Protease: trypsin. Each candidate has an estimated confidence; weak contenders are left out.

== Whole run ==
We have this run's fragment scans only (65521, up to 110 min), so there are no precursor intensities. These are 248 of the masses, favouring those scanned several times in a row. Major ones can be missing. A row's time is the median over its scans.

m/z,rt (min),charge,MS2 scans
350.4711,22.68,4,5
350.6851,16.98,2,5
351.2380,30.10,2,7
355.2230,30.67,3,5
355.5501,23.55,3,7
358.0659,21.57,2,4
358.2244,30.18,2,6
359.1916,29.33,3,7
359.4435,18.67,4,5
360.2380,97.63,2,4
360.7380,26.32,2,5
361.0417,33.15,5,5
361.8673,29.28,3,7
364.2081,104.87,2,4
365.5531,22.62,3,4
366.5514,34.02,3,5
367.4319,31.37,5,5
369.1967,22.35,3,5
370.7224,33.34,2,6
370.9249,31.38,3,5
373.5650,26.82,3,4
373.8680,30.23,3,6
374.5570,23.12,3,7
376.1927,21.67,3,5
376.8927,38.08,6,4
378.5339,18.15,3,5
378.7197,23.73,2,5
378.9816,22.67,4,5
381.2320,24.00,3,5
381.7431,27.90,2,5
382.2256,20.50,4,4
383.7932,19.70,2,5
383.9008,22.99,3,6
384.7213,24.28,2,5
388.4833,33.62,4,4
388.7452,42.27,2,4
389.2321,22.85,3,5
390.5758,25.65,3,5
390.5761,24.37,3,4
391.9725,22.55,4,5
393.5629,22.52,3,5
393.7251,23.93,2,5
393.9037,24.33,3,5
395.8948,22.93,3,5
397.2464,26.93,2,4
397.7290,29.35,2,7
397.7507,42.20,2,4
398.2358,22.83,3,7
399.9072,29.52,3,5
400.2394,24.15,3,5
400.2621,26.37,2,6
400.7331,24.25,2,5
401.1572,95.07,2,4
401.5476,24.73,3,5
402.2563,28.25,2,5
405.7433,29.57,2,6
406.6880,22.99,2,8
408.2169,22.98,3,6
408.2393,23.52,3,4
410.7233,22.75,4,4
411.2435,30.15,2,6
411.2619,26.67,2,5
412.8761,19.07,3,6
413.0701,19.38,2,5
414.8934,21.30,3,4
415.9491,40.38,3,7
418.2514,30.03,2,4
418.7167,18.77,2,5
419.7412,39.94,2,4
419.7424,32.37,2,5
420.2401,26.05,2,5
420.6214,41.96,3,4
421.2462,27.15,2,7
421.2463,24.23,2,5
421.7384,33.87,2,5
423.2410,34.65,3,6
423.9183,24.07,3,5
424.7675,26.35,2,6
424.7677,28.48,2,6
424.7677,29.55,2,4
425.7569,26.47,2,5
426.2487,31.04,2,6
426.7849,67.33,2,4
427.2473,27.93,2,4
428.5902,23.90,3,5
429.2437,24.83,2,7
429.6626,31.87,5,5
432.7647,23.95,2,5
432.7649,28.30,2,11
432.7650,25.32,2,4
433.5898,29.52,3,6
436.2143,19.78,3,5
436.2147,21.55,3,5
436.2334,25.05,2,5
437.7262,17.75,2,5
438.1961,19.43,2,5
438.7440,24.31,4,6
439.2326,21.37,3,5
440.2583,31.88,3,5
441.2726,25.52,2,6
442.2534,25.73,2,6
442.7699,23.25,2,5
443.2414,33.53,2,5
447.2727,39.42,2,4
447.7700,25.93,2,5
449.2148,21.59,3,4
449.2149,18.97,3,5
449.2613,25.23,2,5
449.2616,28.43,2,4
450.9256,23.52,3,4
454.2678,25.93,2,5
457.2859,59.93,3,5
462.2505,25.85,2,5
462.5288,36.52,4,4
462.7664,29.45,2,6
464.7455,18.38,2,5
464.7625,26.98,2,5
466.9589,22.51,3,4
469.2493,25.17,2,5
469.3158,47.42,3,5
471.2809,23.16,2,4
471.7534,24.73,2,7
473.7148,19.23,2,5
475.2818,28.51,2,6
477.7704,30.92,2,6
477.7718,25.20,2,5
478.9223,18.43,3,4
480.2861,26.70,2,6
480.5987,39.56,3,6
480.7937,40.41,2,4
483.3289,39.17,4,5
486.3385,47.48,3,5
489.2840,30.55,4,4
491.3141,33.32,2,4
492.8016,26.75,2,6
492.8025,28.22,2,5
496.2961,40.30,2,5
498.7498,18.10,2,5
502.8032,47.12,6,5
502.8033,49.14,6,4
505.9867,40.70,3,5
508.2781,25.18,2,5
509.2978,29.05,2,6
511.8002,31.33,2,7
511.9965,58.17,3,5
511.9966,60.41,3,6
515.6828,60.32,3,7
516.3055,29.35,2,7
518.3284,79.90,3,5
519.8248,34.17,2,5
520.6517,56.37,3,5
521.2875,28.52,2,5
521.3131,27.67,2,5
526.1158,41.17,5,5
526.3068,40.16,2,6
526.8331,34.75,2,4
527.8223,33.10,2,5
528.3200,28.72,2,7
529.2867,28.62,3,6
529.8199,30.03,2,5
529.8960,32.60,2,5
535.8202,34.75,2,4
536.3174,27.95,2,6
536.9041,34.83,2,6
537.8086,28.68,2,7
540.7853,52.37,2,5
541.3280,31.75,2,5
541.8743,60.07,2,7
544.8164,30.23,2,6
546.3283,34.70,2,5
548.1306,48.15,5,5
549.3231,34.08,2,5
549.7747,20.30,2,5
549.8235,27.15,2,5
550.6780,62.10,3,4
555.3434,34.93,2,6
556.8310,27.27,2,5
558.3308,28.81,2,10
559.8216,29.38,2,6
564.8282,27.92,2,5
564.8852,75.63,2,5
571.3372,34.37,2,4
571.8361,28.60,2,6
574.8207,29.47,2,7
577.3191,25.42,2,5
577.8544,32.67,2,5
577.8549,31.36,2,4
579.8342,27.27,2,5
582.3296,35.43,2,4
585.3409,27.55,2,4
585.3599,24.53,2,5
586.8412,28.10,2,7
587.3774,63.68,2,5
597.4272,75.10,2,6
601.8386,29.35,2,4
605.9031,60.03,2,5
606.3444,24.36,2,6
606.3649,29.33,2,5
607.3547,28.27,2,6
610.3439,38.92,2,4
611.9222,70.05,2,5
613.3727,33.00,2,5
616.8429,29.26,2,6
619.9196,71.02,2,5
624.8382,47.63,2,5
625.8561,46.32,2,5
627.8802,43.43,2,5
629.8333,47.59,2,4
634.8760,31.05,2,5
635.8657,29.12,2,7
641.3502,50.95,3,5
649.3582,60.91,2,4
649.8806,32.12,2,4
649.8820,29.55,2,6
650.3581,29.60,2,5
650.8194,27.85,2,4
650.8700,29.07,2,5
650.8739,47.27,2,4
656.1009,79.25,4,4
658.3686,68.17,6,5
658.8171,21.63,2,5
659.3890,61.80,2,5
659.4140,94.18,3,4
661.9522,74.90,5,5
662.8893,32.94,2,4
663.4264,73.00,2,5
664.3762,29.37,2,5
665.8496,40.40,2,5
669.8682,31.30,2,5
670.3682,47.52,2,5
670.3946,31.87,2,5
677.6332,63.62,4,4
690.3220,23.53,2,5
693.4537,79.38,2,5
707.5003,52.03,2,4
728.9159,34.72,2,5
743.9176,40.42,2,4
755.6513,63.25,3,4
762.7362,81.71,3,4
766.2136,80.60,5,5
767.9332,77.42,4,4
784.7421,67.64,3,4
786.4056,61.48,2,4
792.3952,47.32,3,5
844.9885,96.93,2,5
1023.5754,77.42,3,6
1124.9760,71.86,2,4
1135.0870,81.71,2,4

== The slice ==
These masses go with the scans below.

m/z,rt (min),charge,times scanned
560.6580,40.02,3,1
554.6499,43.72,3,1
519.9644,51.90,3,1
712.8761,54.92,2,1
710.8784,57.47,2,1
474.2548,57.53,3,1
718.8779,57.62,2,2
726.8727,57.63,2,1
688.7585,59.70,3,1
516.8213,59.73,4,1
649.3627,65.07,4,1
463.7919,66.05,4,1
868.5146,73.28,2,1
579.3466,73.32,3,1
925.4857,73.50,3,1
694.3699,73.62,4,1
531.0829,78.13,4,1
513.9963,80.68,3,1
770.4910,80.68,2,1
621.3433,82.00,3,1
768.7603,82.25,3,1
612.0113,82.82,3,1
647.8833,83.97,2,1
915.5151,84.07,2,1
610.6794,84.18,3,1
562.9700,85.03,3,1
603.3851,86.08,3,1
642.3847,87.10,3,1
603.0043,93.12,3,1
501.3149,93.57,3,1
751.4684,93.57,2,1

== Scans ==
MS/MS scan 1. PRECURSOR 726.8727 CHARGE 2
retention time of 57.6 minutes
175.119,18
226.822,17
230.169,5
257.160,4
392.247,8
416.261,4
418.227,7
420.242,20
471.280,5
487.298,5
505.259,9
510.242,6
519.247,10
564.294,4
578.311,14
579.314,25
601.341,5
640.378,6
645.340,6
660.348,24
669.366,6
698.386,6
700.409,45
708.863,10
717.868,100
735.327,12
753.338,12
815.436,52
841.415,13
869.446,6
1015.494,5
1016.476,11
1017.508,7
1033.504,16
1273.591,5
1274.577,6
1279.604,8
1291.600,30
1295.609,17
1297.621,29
Peak annotations: 175.119 -> y1 +R | 416.261 -> y4 +AAV | 487.298 -> y5 +A | 601.341 -> y6 +N | 700.409 -> y7 +V | 815.436 -> y8 +D | 1033.504 -> y9 +W(+31.99) | 420.242 -> b1 +(+304.21)-D | 753.338 -> b3 +W(+31.99)D | 257.160 -> y2-17 | 1015.494 -> y9-18 | 1016.476 -> y9-17 | 735.327 -> b3-18 | 392.247 -> a1 | 717.868 -> precursor-18^2
Possible sequences:
1. (+304.21)-DW(+31.99)DVNAAAVR (very likely)

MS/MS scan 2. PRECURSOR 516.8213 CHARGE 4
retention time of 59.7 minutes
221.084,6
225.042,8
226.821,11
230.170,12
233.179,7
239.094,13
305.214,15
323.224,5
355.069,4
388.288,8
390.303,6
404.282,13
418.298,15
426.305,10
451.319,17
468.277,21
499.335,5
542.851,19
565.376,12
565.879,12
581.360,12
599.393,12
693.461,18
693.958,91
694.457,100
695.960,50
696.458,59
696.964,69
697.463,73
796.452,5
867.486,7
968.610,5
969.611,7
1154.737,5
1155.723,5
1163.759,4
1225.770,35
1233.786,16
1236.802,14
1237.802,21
Peak annotations: 451.319 -> y1 +K(+304.21) | 499.335 -> y3^2 +NK(+304.21) | 542.851 -> y4^2 +S | 599.393 -> y5^2 +I | 468.277 -> b1 +(+304.21)-Y | 581.360 -> b2 +I | 796.452 -> b4 +SQ | 867.486 -> b5 +A | 305.214 -> tag ion
Possible sequences:
1. (+304.21)-YISQAISNK(+304.21)K(+304.21) (very likely)

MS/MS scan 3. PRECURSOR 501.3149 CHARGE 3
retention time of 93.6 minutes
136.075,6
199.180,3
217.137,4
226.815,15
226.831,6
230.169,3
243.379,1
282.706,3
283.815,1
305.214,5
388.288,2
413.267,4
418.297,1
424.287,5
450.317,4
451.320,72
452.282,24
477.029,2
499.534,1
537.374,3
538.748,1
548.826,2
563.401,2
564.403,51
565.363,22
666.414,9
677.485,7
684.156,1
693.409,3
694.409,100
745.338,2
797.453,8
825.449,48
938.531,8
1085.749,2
Peak annotations: 451.320 -> y1 +K(+304.21) | 564.403 -> y2 +L | 282.706 -> y2^2 | 677.485 -> y3 +L | 452.282 -> b1 +(+304.21)-F | 565.363 -> b2 +L | 694.409 -> b3 +E | 825.449 -> b4 +M | 938.531 -> b5 +L | 424.287 -> a1 | 537.374 -> a2 | 666.414 -> a3 | 797.453 -> a4 | 305.214 -> tag ion
Possible sequences:
1. (+304.21)-FLEMLLK(+304.21) (near certain)

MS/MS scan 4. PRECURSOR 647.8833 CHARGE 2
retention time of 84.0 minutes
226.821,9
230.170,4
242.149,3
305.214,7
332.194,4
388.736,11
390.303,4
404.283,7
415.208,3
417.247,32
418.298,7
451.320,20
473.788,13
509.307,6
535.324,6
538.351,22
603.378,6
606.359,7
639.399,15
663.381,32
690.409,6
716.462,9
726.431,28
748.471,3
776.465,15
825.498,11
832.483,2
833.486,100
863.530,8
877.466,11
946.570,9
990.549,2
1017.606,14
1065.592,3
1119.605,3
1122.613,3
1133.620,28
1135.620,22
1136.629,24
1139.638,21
Peak annotations: 877.466 -> y8 | 418.298 -> b1 +(+304.21)-I | 603.378 -> b4 +GAG | 716.462 -> b5 +L | 863.530 -> b6 +F | 415.208 -> y3-17 | 390.303 -> a1 | 305.214 -> tag ion
Possible sequences:
1. (+304.21)-IGAGLFWAR (very likely)
Another precursor seems to contribute: (+304.21)-VMAGLGIAVVSTSK(+304.21)/3 at m/z 647.73, with 451.320 -> y1 | 535.324 -> b2 | 538.351 -> y2 | 606.359 -> b3 | 639.399 -> y3 | 663.381 -> b4 | 726.431 -> y4 | 776.465 -> b5 | 825.498 -> y5 | 833.486 -> b6 | 946.570 -> b7 | 1017.606 -> b8

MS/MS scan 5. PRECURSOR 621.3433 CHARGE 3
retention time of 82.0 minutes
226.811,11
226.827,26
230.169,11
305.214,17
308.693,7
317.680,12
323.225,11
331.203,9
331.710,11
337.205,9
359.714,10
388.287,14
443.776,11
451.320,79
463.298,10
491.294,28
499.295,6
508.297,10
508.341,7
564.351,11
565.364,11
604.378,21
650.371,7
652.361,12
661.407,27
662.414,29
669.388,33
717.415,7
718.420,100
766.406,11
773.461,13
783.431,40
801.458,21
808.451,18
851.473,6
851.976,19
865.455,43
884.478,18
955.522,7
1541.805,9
Peak annotations: 451.320 -> y1 +K(+304.21) | 669.388 -> y2 +W(+31.99) | 783.431 -> y3 +N | 884.478 -> y4 +T | 491.294 -> b1 +(+304.21)-W | 604.378 -> b2 +L | 718.420 -> b4 +GG | 865.455 -> b5 +M(+15.99) | 652.361 -> y2-17 | 766.406 -> y3-17 | 801.458 -> b5-64 | 463.298 -> a1 | 305.214 -> tag ion
Possible sequences:
1. (+304.21)-WLGGM(+15.99)LTNW(+31.99)K(+304.21) (very likely)

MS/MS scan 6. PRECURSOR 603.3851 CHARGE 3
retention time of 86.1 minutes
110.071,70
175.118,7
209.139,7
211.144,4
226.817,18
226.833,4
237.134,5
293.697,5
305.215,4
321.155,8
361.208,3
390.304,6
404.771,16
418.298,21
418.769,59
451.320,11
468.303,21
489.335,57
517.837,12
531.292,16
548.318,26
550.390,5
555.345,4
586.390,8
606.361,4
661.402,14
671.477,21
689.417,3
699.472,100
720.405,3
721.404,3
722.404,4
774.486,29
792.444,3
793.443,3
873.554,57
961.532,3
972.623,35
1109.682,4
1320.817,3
Peak annotations: 175.118 -> y1 +R | 548.318 -> y4 +PIY | 661.402 -> y5 +I | 774.486 -> y6 +I | 873.554 -> y7 +V | 972.623 -> y8 +V | 1109.682 -> y9 +H | 555.345 -> y9^2 | 418.298 -> b1 +(+304.21)-L | 489.335 -> b2 +A | 586.390 -> b3 +P | 699.472 -> b4 +L | 418.769 -> b5^2 +H | 468.303 -> b6^2 +V | 517.837 -> b7^2 +V | 321.155 -> y2-17 | 531.292 -> y4-17 | 390.304 -> a1 | 671.477 -> a4 | 209.139 -> HV-28 internal | 211.144 -> PL internal | 237.134 -> HV internal | 110.071 -> immonium H | 305.215 -> tag ion
Possible sequences:
1. (+304.21)-LAPLHVVIIPIYR (toss-up)
2. (+304.21)-IAPLHVVIIPIYR (toss-up)

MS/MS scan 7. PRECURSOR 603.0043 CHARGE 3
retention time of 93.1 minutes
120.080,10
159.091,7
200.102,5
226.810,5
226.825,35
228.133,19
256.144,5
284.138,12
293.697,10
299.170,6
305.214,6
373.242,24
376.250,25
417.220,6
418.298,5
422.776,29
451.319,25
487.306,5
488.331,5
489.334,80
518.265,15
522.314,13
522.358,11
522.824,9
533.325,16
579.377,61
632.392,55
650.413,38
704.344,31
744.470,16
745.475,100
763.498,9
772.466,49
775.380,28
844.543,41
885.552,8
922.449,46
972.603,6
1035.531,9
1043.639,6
Peak annotations: 417.220 -> y3 +QNR | 518.265 -> y4 +T | 704.344 -> y5 +W | 775.380 -> y6 +A | 922.449 -> y7 +F | 1035.531 -> y8 +I | 376.250 -> b1 +(+304.21)-A | 489.334 -> b2 +I | 772.466 -> b4 +PW | 885.552 -> b5 +I | 744.470 -> a4 | 120.080 -> immonium F | 159.091 -> immonium W | 305.214 -> tag ion
Possible sequences:
1. (+304.21)-AIPWIFAWTQNR (near certain)
Another precursor seems to contribute: (+304.21)-IDVIVQALAGAK(+304.21)/3 at m/z 602.72, with 451.319 -> y1 | 522.358 -> y2 | 533.325 -> b2 | 579.377 -> y3 | 632.392 -> b3 | 650.413 -> y4 | 745.475 -> b4 | 763.498 -> y5 | 844.543 -> b5 | 972.603 -> b6 | 1043.639 -> b7

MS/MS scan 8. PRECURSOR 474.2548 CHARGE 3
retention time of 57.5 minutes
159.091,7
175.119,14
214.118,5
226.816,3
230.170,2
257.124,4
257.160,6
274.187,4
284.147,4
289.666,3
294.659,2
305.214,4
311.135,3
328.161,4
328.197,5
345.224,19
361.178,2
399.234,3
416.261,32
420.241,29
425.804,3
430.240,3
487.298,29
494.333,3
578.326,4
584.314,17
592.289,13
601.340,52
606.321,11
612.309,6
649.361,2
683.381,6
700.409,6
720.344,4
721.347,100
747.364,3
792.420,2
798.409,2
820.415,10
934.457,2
Compared with scan 1, this peptide measures about 31.99 Da lighter. Shared peaks include that scan's b1, y1, y4, y5, y6 and y7. Shifted by that mass: scan 1's b3 to 721.347.
Peak annotations: 175.119 -> y1 +R | 274.187 -> y2 +V | 345.224 -> y3 +A | 416.261 -> y4 +A | 487.298 -> y5 +A | 601.340 -> y6 +N | 700.409 -> y7 +V | 420.241 -> b1 +(+304.21)-D | 606.321 -> b2 +W | 721.347 -> b3 +D | 820.415 -> b4 +V | 934.457 -> b5 +N | 257.160 -> y2-17 | 328.197 -> y3-17 | 399.234 -> y4-17 | 584.314 -> y6-17 | 683.381 -> y7-17 | 798.409 -> y8-17 | 578.326 -> a2 | 792.420 -> a4 | 214.118 -> VN internal | 257.124 -> NAA internal | 328.161 -> NAAA internal | 159.091 -> immonium W | 305.214 -> tag ion
Possible sequences:
1. (+304.21)-DWDVNAAAVR (near certain)

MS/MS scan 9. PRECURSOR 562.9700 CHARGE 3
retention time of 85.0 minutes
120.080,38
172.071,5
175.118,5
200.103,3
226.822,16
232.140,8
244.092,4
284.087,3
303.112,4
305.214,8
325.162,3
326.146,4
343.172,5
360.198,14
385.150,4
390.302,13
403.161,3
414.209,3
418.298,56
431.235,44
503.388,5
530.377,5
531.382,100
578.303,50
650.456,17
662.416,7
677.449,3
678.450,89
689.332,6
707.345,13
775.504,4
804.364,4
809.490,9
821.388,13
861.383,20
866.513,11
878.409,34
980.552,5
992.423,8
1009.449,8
Peak annotations: 175.118 -> y1 +R | 232.140 -> y2 +G | 360.198 -> y3 +Q | 431.235 -> y4 +A | 578.303 -> y5 +F | 707.345 -> y6 +E | 821.388 -> y7 +N | 878.409 -> y8 +G | 1009.449 -> y9 +M | 418.298 -> b1 +(+304.21)-L | 531.382 -> b2 +L | 678.450 -> b3 +F | 809.490 -> b4 +M | 866.513 -> b5 +G | 980.552 -> b6 +N | 343.172 -> y3-17 | 414.209 -> y4-17 | 689.332 -> y6-18 | 804.364 -> y7-17 | 861.383 -> y8-17 | 992.423 -> y9-17 | 390.302 -> a1 | 503.388 -> a2 | 650.456 -> a3 | 172.071 -> GN internal | 200.103 -> AQ internal | 244.092 -> NE internal | 303.112 -> MGN internal | 120.080 -> immonium F | 305.214 -> tag ion
Possible sequences:
1. (+304.21)-LLFMGNEFAQGR (near certain)

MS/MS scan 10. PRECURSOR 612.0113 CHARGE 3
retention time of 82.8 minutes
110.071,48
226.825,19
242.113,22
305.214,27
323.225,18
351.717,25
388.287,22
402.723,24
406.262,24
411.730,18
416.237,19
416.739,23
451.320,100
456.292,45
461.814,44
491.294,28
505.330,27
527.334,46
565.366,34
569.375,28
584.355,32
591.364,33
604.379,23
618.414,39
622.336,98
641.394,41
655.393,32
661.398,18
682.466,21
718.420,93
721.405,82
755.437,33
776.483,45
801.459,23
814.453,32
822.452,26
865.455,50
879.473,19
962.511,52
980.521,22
Against scan 5, this peptide measures about 28.00 Da lighter. Recurring here: scan 5's b1, b2, b4, b5 and y1. Moved by the same mass: that scan's y2 to 641.394, y3 to 755.437.
Peak annotations: 451.320 -> y1 +K(+304.21) | 641.394 -> y2 +W(+3.99) | 755.437 -> y3 +N | 491.294 -> b1 +(+304.21)-W | 604.379 -> b2 +L | 661.398 -> b3 +G | 718.420 -> b4 +G | 865.455 -> b5 +M(+15.99) | 801.459 -> b5-64 | 305.214 -> tag ion
Possible sequences:
1. (+304.21)-WLGGM(+15.99)LTNW(+3.99)K(+304.21) (very likely)

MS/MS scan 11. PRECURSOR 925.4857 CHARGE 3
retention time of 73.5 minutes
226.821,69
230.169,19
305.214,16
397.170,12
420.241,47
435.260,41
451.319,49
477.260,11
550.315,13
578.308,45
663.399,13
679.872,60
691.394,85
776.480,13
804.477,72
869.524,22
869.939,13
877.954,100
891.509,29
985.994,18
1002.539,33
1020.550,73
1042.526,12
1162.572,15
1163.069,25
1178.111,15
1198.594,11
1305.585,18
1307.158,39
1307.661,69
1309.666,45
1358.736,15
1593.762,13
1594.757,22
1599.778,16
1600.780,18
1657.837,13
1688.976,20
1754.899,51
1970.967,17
Peak annotations: 451.319 -> y1 +K(+304.21) | 869.524 -> y4 +RFD | 435.260 -> y4^2 | 1358.736 -> y8 | 679.872 -> y8^2 | 1657.837 -> y11 +PSD | 1754.899 -> y12 +P | 877.954 -> y12^2 | 1970.967 -> y14 +SE | 985.994 -> y14^2 | 1042.526 -> y15^2 +I | 1178.111 -> y18^2 +GTL | 420.241 -> b1 +(+304.21)-D | 477.260 -> b2 +G | 578.308 -> b3 +T | 691.394 -> b4 +L | 804.477 -> b5 +I | 891.509 -> b6 +S | 1020.550 -> b7 +E | 1162.572 -> b18^2 | 1002.539 -> b7-18 | 550.315 -> a3 | 663.399 -> a4 | 776.480 -> a5 | 397.170 -> PPSD internal | 305.214 -> tag ion | 1163.069 -> b18^2 13C
Possible sequences:
1. (+304.21)-DGTLISEPPSDFQVDRFDK(+304.21) (near certain)

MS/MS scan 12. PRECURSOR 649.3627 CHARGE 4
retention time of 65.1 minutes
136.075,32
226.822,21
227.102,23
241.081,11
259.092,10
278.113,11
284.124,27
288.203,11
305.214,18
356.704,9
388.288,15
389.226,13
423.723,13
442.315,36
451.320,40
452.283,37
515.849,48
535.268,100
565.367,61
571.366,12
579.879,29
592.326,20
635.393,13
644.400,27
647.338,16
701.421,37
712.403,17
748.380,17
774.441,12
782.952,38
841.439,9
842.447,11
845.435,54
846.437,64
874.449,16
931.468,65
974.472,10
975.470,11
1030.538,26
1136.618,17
Peak annotations: 451.320 -> y1 +K(+304.21) | 442.315 -> y2^2 +K(+304.21) | 515.849 -> y3^2 +F | 579.879 -> y4^2 +Q | 644.400 -> y5^2 +E | 701.421 -> y6^2 +N | 782.952 -> y7^2 +Y | 535.268 -> b2 +(+304.21)-DD | 874.449 -> b5 +LPE | 931.468 -> b6 +G | 1030.538 -> b7 +V | 571.366 -> y4-17^2 | 635.393 -> y5-18^2 | 774.441 -> y7-17^2 | 227.102 -> PE internal | 278.113 -> YN internal | 284.124 -> PEG internal | 136.075 -> immonium Y | 305.214 -> tag ion
Possible sequences:
1. (+304.21)-DDLPEGVYNEQFK(+304.21)K(+304.21) (near certain)
Another precursor seems to contribute: (+304.21)-FLM(+15.99)EEEPTTEEIR/3 at m/z 648.66, with 288.203 -> y2 | 565.367 -> b2 | 647.338 -> y5 | 712.403 -> b3 | 748.380 -> y6 | 841.439 -> b4 | 845.435 -> y7

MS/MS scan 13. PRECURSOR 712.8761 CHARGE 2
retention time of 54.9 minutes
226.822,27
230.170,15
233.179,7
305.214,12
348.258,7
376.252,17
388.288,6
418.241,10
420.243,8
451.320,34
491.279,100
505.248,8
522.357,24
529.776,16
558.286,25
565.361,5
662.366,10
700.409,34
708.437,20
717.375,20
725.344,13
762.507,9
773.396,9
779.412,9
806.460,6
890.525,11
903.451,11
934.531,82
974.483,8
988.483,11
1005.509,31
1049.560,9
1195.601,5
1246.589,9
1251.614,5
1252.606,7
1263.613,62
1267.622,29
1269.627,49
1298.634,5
Peak annotations: 700.409 -> y7 | 1005.509 -> y9 +W(+3.99)D | 420.243 -> b1 +(+304.21)-D | 725.344 -> b3 +W(+3.99)D | 988.483 -> y9-17 | 305.214 -> tag ion
Possible sequences:
1. (+304.21)-DW(+3.99)DVNAAAVR (long shot)

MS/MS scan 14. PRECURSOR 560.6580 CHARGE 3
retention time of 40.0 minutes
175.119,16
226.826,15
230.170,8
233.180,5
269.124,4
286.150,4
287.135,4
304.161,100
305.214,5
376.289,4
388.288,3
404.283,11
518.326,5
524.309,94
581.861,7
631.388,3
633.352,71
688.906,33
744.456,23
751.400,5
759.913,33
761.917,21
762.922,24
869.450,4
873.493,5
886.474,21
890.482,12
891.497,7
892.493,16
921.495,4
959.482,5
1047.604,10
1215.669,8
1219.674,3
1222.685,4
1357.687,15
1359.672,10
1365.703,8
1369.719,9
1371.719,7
Peak annotations: 175.119 -> y1 +R | 304.161 -> y2 +E | 1047.604 -> y6 | 524.309 -> y6^2 | 404.283 -> b1 +(+304.21)-V | 518.326 -> b2 +N | 633.352 -> b3 +D | 581.861 -> b5^2 +PK(+304.21) | 631.388 -> b6^2 +V | 688.906 -> b7^2 +D | 286.150 -> y2-18 | 287.135 -> y2-17 | 376.289 -> a1 | 744.456 -> DPK(+304.21)V internal | 305.214 -> tag ion
Possible sequences:
1. (+304.21)-VNDPK(+304.21)VDER (near certain)

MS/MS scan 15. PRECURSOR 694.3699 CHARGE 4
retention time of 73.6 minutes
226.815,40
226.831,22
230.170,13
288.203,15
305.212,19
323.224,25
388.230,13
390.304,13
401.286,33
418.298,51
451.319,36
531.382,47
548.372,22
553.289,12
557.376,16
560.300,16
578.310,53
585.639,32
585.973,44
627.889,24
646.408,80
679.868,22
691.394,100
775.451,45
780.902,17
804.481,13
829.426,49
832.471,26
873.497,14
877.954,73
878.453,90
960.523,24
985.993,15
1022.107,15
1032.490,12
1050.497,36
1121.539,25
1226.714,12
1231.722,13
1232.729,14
Same neutral mass as scan 11, at another charge and at about the same time. The peaks in common include scan 11's b3, b4, b5, y1, y8^2, y12^2 and y14^2.
Peak annotations: 451.319 -> y1 +K(+304.21) | 679.868 -> y8^2 | 780.902 -> y10^2 +SD | 829.426 -> y11^2 +P | 553.289 -> y11^3 | 877.954 -> y12^2 +P | 585.639 -> y12^3 | 985.993 -> y14^2 +SE | 578.310 -> b3 +(+304.21)-DGT | 691.394 -> b4 +L | 804.481 -> b5 +I | 560.300 -> b3-18 | 873.497 -> b6-18 | 305.212 -> tag ion | 585.973 -> y12^3 13C | 878.453 -> y12^2 13C
Possible sequences:
1. (+304.21)-DGTLISEPPSDFQVDRFDK(+304.21) (very likely)

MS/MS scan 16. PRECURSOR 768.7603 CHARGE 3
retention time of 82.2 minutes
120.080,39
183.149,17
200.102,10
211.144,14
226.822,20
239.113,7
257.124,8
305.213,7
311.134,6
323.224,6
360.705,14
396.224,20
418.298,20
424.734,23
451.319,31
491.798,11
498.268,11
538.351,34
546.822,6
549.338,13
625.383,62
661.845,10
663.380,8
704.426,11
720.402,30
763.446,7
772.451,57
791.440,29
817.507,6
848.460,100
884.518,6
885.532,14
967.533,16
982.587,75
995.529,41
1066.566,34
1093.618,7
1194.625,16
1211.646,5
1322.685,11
Peak annotations: 451.319 -> y1 +K(+304.21) | 538.351 -> y2 +S | 625.383 -> y3 +S | 772.451 -> y4 +F | 885.532 -> y5 +L | 982.587 -> y6 +P | 491.798 -> y6^2 | 418.298 -> b1 +(+304.21)-L | 549.338 -> b2 +M | 663.380 -> b4 +GG | 720.402 -> b5 +G | 791.440 -> b6 +A | 848.460 -> b7 +G | 995.529 -> b8 +F | 1066.566 -> b9 +A | 1194.625 -> b10 +Q | 1322.685 -> b11 +Q | 1093.618 -> y7-17 | 546.822 -> y7-18^2 | 763.446 -> a6 | 967.533 -> a8 | 183.149 -> PL-28 internal | 200.102 -> AQ internal | 211.144 -> PL internal | 257.124 -> QQ internal | 120.080 -> immonium F | 305.213 -> tag ion
Possible sequences:
1. (+304.21)-LMGGGAGFAQQPLFSSK(+304.21) (near certain)

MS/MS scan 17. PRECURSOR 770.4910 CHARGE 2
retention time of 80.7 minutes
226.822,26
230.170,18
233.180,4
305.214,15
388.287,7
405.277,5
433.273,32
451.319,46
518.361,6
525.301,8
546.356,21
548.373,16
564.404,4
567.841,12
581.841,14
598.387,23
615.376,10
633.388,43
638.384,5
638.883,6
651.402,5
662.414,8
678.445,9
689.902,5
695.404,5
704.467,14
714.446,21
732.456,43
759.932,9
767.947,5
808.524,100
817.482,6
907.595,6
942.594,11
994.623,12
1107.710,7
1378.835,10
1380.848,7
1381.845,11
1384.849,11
Peak annotations: 451.319 -> y1 +K(+304.21) | 598.387 -> y2 +F | 808.524 -> y4 +PI | 907.595 -> y5 +V | 994.623 -> y6 +S | 1107.710 -> y7 +I | 433.273 -> b1 +(+304.21)-Q | 546.356 -> b2 +I | 633.388 -> b3 +S | 732.456 -> b4 +V | 942.594 -> b6 +PI | 615.376 -> b3-18 | 714.446 -> b4-18 | 405.277 -> a1 | 518.361 -> a2 | 305.214 -> tag ion
Possible sequences:
1. (+304.21)-QISVPIFK(+304.21) (near certain)

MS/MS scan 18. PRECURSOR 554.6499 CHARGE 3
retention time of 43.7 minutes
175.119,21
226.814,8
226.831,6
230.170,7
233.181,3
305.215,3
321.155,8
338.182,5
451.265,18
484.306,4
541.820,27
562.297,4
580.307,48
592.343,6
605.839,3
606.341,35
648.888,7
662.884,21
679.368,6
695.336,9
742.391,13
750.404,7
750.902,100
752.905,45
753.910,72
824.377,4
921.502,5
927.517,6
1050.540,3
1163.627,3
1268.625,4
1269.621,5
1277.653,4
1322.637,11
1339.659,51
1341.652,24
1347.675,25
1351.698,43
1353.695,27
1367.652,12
Peak annotations: 175.119 -> y1 +R | 338.182 -> y2 +Y | 451.265 -> y3 +L | 580.307 -> y4 +E | 695.336 -> y5 +D | 824.377 -> y6 +E | 484.306 -> b3^2 +(+304.21)-TK(+304.21)E | 541.820 -> b4^2 +D | 606.341 -> b5^2 +E | 662.884 -> b6^2 +L | 321.155 -> y2-17 | 562.297 -> y4-18 | 305.215 -> tag ion
Possible sequences:
1. (+304.21)-TK(+304.21)EDELYR (near certain)

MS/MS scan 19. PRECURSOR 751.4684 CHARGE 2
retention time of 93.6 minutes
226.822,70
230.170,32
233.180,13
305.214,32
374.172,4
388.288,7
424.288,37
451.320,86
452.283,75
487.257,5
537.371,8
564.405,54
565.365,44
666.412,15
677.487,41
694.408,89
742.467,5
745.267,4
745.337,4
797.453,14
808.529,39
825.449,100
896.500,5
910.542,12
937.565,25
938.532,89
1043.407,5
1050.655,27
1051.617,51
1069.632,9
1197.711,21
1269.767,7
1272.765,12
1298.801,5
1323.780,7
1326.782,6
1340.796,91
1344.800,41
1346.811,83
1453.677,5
Same neutral mass as scan 3, at another charge and at about the same time. The peaks in common include that scan's b1, b2, b3, b4, b5, y1, y2 and y3.
Peak annotations: 451.320 -> y1 +K(+304.21) | 564.405 -> y2 +L | 677.487 -> y3 +L | 808.529 -> y4 +M | 937.565 -> y5 +E | 1050.655 -> y6 +L | 452.283 -> b1 +(+304.21)-F | 565.365 -> b2 +L | 694.408 -> b3 +E | 825.449 -> b4 +M | 938.532 -> b5 +L | 1051.617 -> b6 +L | 424.288 -> a1 | 537.371 -> a2 | 666.412 -> a3 | 797.453 -> a4 | 910.542 -> a5 | 742.467 -> precursor-18^2 | 374.172 -> LEM internal | 487.257 -> LEML internal | 305.214 -> tag ion
Possible sequences:
1. (+304.21)-FLEMLLK(+304.21) (near certain)

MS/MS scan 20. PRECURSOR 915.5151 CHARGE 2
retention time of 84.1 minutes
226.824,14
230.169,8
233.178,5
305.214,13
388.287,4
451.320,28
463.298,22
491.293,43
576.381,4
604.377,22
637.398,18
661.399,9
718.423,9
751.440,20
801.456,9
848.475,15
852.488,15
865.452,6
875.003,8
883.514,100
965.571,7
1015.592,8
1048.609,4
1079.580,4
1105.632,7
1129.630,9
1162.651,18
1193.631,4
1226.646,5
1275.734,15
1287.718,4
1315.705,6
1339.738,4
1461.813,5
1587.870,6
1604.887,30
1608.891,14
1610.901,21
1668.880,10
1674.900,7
Compared with scan 10, the neutral mass is about 4.00 Da lighter. The peaks in common include that scan's b1, b2, b3, b4, b5 and y1. Moved by the same mass: scan 10's y2 to 637.398, y3 to 751.440.
Peak annotations: 451.320 -> y1 +K(+304.21) | 637.398 -> y2 +W | 751.440 -> y3 +N | 852.488 -> y4 +T | 965.571 -> y5 +L | 1226.646 -> y8 +GGM(+15.99) | 1339.738 -> y9 +L | 491.293 -> b1 +(+304.21)-W | 604.377 -> b2 +L | 661.399 -> b3 +G | 718.423 -> b4 +G | 865.452 -> b5 +M(+15.99) | 1079.580 -> b7 +LT | 1193.631 -> b8 +N | 1048.609 -> y6-64 | 1105.632 -> y7-64 | 1162.651 -> y8-64 | 1275.734 -> y9-64 | 801.456 -> b5-64 | 1015.592 -> b7-64 | 1129.630 -> b8-64 | 1315.705 -> b9-64 | 463.298 -> a1 | 576.381 -> a2 | 883.514 -> precursor-64^2 | 305.214 -> tag ion
Possible sequences:
1. (+304.21)-WLGGM(+15.99)LTNWK(+304.21) (near certain)

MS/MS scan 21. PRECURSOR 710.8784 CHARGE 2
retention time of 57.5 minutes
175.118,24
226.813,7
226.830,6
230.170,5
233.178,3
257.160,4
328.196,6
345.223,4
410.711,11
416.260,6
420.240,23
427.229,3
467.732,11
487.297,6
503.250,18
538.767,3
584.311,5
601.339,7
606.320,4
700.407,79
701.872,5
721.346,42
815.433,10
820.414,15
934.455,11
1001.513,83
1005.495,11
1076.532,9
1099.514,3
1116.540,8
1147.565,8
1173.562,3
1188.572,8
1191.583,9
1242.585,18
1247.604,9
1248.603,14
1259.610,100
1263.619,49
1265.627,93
The same neutral mass as scan 8, in a different charge state and at about the same time. Recurring here: that scan's b4, b5, y1, y3, y4, y5, y6 and y7.
Peak annotations: 175.118 -> y1 +R | 345.223 -> y3 +AV | 416.260 -> y4 +A | 487.297 -> y5 +A | 601.339 -> y6 +N | 700.407 -> y7 +V | 815.433 -> y8 +D | 1001.513 -> y9 +W | 420.240 -> b1 +(+304.21)-D | 606.320 -> b2 +W | 721.346 -> b3 +D | 820.414 -> b4 +V | 934.455 -> b5 +N | 1005.495 -> b6 +A | 1076.532 -> b7 +A | 1147.565 -> b8 +A | 257.160 -> y2-17 | 328.196 -> y3-17 | 584.311 -> y6-17 | 701.872 -> precursor-18^2
Possible sequences:
1. (+304.21)-DWDVNAAAVR (near certain)

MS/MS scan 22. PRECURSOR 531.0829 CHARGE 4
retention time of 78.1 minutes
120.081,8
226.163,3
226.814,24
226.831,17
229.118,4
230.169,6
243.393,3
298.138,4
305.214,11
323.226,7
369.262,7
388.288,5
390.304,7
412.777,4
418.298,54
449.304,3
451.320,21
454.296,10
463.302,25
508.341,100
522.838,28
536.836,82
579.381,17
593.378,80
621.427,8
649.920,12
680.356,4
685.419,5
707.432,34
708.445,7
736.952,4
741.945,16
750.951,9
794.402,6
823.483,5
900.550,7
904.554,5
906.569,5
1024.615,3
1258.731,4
Peak annotations: 451.320 -> y1 +K(+304.21) | 226.163 -> y1^2 | 508.341 -> y2 +G | 621.427 -> y3 +L | 823.483 -> y5 +DS | 369.262 -> b1^2 +(+304.21)-K(+304.21) | 412.777 -> b2^2 +S | 463.302 -> b3^2 +T | 536.836 -> b4^2 +F | 593.378 -> b5^2 +L | 649.920 -> b6^2 +L | 707.432 -> b7^2 +D | 750.951 -> b8^2 +S | 454.296 -> b3-18^2 | 741.945 -> b8-18^2 | 229.118 -> LD internal | 120.081 -> immonium F | 305.214 -> tag ion
Possible sequences:
1. (+304.21)-K(+304.21)STFLLDSLGK(+304.21) (near certain)

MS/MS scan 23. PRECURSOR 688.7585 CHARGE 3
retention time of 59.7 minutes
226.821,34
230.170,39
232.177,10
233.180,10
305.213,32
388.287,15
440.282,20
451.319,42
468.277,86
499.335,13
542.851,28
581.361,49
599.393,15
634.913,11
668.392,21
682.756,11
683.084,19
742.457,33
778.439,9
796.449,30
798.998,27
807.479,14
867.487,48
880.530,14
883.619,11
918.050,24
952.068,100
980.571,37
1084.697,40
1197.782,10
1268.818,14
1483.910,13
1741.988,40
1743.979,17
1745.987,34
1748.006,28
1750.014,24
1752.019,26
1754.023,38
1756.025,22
Same neutral mass as scan 2, in a different charge state and at about the same time. Recurring here: scan 2's b1, b2, b4, b5, y1, y3^2, y4^2 and y5^2.
Peak annotations: 451.319 -> y1 +K(+304.21) | 883.619 -> y2 +K(+304.21) | 499.335 -> y3^2 +N | 1084.697 -> y4 +S | 542.851 -> y4^2 | 1197.782 -> y5 +I | 599.393 -> y5^2 | 1268.818 -> y6 +A | 634.913 -> y6^2 | 1483.910 -> y8 +SQ | 742.457 -> y8^2 | 798.998 -> y9^2 +I | 468.277 -> b1 +(+304.21)-Y | 581.361 -> b2 +I | 668.392 -> b3 +S | 796.449 -> b4 +Q | 867.487 -> b5 +A | 980.571 -> b6 +I | 807.479 -> b9^2 +SNK(+304.21) | 778.439 -> b4-18 | 440.282 -> a1 | 682.756 -> precursor-18^3 | 683.084 -> precursor-17^3 | 305.213 -> tag ion
Possible sequences:
1. (+304.21)-YISQAISNK(+304.21)K(+304.21) (near certain)

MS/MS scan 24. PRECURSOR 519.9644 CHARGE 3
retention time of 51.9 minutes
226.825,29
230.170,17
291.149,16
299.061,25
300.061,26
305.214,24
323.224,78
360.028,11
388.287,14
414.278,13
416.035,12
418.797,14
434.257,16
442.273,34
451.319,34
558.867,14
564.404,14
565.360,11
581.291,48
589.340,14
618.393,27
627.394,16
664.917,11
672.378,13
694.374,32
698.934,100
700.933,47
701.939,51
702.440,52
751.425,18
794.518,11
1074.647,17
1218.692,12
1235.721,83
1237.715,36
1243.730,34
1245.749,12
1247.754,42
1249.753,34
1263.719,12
Peak annotations: 451.319 -> y1 +K(+304.21) | 565.360 -> y2 +N | 751.425 -> y4 +AD | 434.257 -> b1 +(+304.21)-E | 581.291 -> b2 +M(+15.99) | 694.374 -> b3 +I | 305.214 -> tag ion
Possible sequences:
1. (+304.21)-EM(+15.99)IIADNK(+304.21) (very likely)

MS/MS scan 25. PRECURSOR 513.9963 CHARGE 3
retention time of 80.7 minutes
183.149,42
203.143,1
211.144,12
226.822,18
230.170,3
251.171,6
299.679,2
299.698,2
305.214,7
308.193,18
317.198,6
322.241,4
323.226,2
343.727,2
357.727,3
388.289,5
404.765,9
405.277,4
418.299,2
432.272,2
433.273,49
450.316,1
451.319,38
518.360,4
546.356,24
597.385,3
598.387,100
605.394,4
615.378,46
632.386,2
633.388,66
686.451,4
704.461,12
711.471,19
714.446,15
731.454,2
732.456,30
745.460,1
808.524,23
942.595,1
Same neutral mass as scan 17, in a different charge state and at about the same time. Shared peaks include scan 17's b1, b2, b3, b4, b6, y1, y2 and y4.
Peak annotations: 451.319 -> y1 +K(+304.21) | 598.387 -> y2 +F | 299.698 -> y2^2 | 711.471 -> y3 +I | 808.524 -> y4 +P | 404.765 -> y4^2 | 433.273 -> b1 +(+304.21)-Q | 546.356 -> b2 +I | 633.388 -> b3 +S | 732.456 -> b4 +V | 942.595 -> b6 +PI | 615.378 -> b3-18 | 714.446 -> b4-18 | 405.277 -> a1 | 518.360 -> a2 | 605.394 -> a3 | 704.461 -> a4 | 183.149 -> PI-28 internal | 211.144 -> PI internal | 305.214 -> tag ion
Possible sequences:
1. (+304.21)-QISVPIFK(+304.21) (near certain)

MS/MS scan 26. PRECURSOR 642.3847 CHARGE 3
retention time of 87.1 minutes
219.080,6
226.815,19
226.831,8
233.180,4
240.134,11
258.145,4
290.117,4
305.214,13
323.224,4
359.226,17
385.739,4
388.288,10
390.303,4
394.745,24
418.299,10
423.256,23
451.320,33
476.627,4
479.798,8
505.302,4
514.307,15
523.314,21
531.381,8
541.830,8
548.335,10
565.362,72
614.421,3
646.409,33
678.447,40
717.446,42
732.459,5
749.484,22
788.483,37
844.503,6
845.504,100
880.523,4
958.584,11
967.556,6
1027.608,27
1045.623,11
Peak annotations: 451.320 -> y1 +K(+304.21) | 565.362 -> y2 +N | 678.447 -> y3 +L | 749.484 -> y4 +A | 880.523 -> y5 +M | 967.556 -> y6 +S | 418.299 -> b1 +(+304.21)-L | 531.381 -> b2 +L | 646.409 -> b3 +D | 717.446 -> b4 +A | 788.483 -> b5 +A | 845.504 -> b6 +G | 958.584 -> b7 +L | 1045.623 -> b8 +S | 548.335 -> y2-17 | 732.459 -> y4-17 | 1027.608 -> b8-18 | 390.303 -> a1 | 219.080 -> SM internal | 240.134 -> GLS-18 internal | 258.145 -> GLS internal | 290.117 -> SMA internal | 305.214 -> tag ion
Possible sequences:
1. (+304.21)-LLDAAGLSMALNK(+304.21) (near certain)

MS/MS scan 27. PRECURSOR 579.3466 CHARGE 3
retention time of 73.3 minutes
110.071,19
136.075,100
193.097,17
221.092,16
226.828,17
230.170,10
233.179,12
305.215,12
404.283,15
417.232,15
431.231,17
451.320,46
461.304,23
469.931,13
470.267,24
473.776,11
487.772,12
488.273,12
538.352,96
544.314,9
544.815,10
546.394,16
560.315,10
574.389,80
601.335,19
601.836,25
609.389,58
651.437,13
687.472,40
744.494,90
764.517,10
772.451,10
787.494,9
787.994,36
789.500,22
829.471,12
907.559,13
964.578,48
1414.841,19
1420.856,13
Peak annotations: 451.320 -> y1 +K(+304.21) | 538.352 -> y2 +S | 609.389 -> y3 +A | 772.451 -> y4 +Y | 829.471 -> y5 +G | 404.283 -> b1 +(+304.21)-V | 461.304 -> b2 +G | 574.389 -> b3 +L | 687.472 -> b4 +I | 744.494 -> b5 +G | 907.559 -> b6 +Y | 964.578 -> b7 +G | 546.394 -> a3 | 193.097 -> GY-28 internal | 221.092 -> GY internal | 136.075 -> immonium Y | 305.215 -> tag ion
Possible sequences:
1. (+304.21)-VGLIGYGYASK(+304.21) (near certain)

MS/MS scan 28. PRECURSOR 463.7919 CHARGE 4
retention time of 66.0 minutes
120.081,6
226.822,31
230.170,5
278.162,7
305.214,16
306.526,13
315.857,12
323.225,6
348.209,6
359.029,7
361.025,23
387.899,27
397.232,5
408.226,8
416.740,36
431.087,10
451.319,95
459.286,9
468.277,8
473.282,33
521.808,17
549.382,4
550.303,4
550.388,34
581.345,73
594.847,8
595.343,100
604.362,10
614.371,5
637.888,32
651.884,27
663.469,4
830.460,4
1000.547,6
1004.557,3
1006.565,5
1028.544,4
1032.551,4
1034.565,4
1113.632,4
Peak annotations: 451.319 -> y1 +K(+304.21) | 550.388 -> y2 +V | 663.469 -> y3 +L | 468.277 -> b1 +(+304.21)-Y | 416.740 -> b4^2 +AHR | 278.162 -> b4^3 | 473.282 -> b5^2 +I | 315.857 -> b5^3 | 521.808 -> b6^2 +P | 348.209 -> b6^3 | 595.343 -> b7^2 +F | 397.232 -> b7^3 | 651.884 -> b8^2 +L | 408.226 -> b4-17^2 | 459.286 -> precursor-18^4 | 120.081 -> immonium F | 305.214 -> tag ion
Possible sequences:
1. (+304.21)-YAHRIPFLVK(+304.21) (near certain)

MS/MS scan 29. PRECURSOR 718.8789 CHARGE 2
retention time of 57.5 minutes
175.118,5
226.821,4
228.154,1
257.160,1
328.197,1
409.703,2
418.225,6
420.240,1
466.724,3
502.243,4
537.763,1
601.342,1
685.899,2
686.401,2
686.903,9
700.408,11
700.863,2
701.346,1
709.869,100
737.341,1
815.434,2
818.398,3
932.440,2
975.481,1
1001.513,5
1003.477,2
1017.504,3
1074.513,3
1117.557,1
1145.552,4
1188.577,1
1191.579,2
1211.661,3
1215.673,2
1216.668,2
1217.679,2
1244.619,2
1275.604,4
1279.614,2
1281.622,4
Compared with scan 8, this peptide measures about 16.00 Da heavier. Recurring here: that scan's b1, y1, y6 and y7. Moved by the same mass: scan 8's b3 to 737.341.
Peak annotations: 175.118 -> y1 +R | 601.342 -> y6 | 700.408 -> y7 +V | 815.434 -> y8 +D | 1017.504 -> y9 +W(+15.99) | 420.240 -> b1 +(+304.21)-D | 737.341 -> b3 +W(+15.99)D | 257.160 -> y2-17 | 328.197 -> y3-17 | 818.398 -> b4-18 | 932.440 -> b5-18 | 1003.477 -> b6-18 | 1074.513 -> b7-18 | 1145.552 -> b8-18 | 1244.619 -> b9-18 | 709.869 -> precursor-18^2
Possible sequences:
1. (+304.21)-DW(+15.99)DVNAAAVR (very likely)

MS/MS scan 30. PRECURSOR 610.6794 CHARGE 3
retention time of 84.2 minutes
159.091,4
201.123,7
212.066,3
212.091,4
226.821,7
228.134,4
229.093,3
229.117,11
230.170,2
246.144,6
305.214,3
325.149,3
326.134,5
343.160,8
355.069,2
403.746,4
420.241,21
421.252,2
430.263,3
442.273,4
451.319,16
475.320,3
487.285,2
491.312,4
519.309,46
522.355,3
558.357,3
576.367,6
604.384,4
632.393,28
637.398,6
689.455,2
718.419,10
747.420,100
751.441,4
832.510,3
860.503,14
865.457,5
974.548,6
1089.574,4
Same neutral mass as scan 20, at another charge and at about the same time. The peaks in common include scan 20's b4, b5, y1, y2 and y3.
Peak annotations: 451.319 -> y1 +K(+304.21) | 637.398 -> y2 +W | 751.441 -> y3 +N | 718.419 -> b4 | 865.457 -> b5 +M(+15.99) | 159.091 -> immonium W | 305.214 -> tag ion
Possible sequences:
1. (+304.21)-WLGGM(+15.99)LTNWK(+304.21) (very likely)

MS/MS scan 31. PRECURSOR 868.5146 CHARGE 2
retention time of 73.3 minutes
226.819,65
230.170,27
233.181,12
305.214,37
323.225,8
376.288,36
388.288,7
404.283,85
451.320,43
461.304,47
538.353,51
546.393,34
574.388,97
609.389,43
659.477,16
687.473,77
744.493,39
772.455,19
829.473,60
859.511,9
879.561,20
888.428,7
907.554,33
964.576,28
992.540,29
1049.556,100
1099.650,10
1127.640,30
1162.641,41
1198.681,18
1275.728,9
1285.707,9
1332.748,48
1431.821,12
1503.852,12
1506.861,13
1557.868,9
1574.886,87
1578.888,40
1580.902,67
The same neutral mass as scan 27, in a different charge state and at about the same time. Shared peaks include that scan's b5, b6, b7, y1, y2, y3, y4 and y5.
Peak annotations: 451.320 -> y1 +K(+304.21) | 538.353 -> y2 +S | 609.389 -> y3 +A | 772.455 -> y4 +Y | 829.473 -> y5 +G | 992.540 -> y6 +Y | 1049.556 -> y7 +G | 1162.641 -> y8 +I | 1275.728 -> y9 +L | 1332.748 -> y10 +G | 404.283 -> b1 +(+304.21)-V | 461.304 -> b2 +G | 574.388 -> b3 +L | 687.473 -> b4 +I | 744.493 -> b5 +G | 907.554 -> b6 +Y | 964.576 -> b7 +G | 1127.640 -> b8 +Y | 1198.681 -> b9 +A | 1285.707 -> b10 +S | 376.288 -> a1 | 546.393 -> a3 | 659.477 -> a4 | 879.561 -> a6 | 1099.650 -> a8 | 859.511 -> precursor-18^2 | 305.214 -> tag ion
Possible sequences:
1. (+304.21)-VGLIGYGYASK(+304.21) (near certain)

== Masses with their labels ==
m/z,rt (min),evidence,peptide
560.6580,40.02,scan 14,(+304.21)-VNDPK(+304.21)VDER
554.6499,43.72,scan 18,(+304.21)-TK(+304.21)EDELYR
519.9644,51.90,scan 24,(+304.21)-EM(+15.99)IIADNK(+304.21)
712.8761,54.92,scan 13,(+304.21)-DW(+3.99)DVNAAAVR (only a guess)
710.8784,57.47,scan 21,(+304.21)-DWDVNAAAVR
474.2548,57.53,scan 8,(+304.21)-DWDVNAAAVR
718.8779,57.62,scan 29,(+304.21)-DW(+15.99)DVNAAAVR
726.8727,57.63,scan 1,(+304.21)-DW(+31.99)DVNAAAVR
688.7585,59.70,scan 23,(+304.21)-YISQAISNK(+304.21)K(+304.21)
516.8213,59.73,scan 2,(+304.21)-YISQAISNK(+304.21)K(+304.21)
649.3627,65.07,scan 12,(+304.21)-DDLPEGVYNEQFK(+304.21)K(+304.21)
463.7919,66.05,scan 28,(+304.21)-YAHRIPFLVK(+304.21)
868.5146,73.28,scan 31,(+304.21)-VGLIGYGYASK(+304.21)
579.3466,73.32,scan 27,(+304.21)-VGLIGYGYASK(+304.21)
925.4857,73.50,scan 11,(+304.21)-DGTLISEPPSDFQVDRFDK(+304.21)
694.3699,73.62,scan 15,(+304.21)-DGTLISEPPSDFQVDRFDK(+304.21)
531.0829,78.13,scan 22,(+304.21)-K(+304.21)STFLLDSLGK(+304.21)
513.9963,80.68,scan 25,(+304.21)-QISVPIFK(+304.21)
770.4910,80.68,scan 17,(+304.21)-QISVPIFK(+304.21)
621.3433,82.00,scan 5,(+304.21)-WLGGM(+15.99)LTNW(+31.99)K(+304.21)
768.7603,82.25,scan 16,(+304.21)-LMGGGAGFAQQPLFSSK(+304.21)
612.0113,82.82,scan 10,(+304.21)-WLGGM(+15.99)LTNW(+3.99)K(+304.21)
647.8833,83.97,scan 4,(+304.21)-IGAGLFWAR
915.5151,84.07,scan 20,(+304.21)-WLGGM(+15.99)LTNWK(+304.21)
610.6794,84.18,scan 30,(+304.21)-WLGGM(+15.99)LTNWK(+304.21)
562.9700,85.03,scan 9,(+304.21)-LLFMGNEFAQGR
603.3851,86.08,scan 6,(+304.21)-LAPLHVVIIPIYR (I or L uncertain)
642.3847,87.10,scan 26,(+304.21)-LLDAAGLSMALNK(+304.21)
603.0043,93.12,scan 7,(+304.21)-AIPWIFAWTQNR
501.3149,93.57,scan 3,(+304.21)-FLEMLLK(+304.21)
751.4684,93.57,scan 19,(+304.21)-FLEMLLK(+304.21)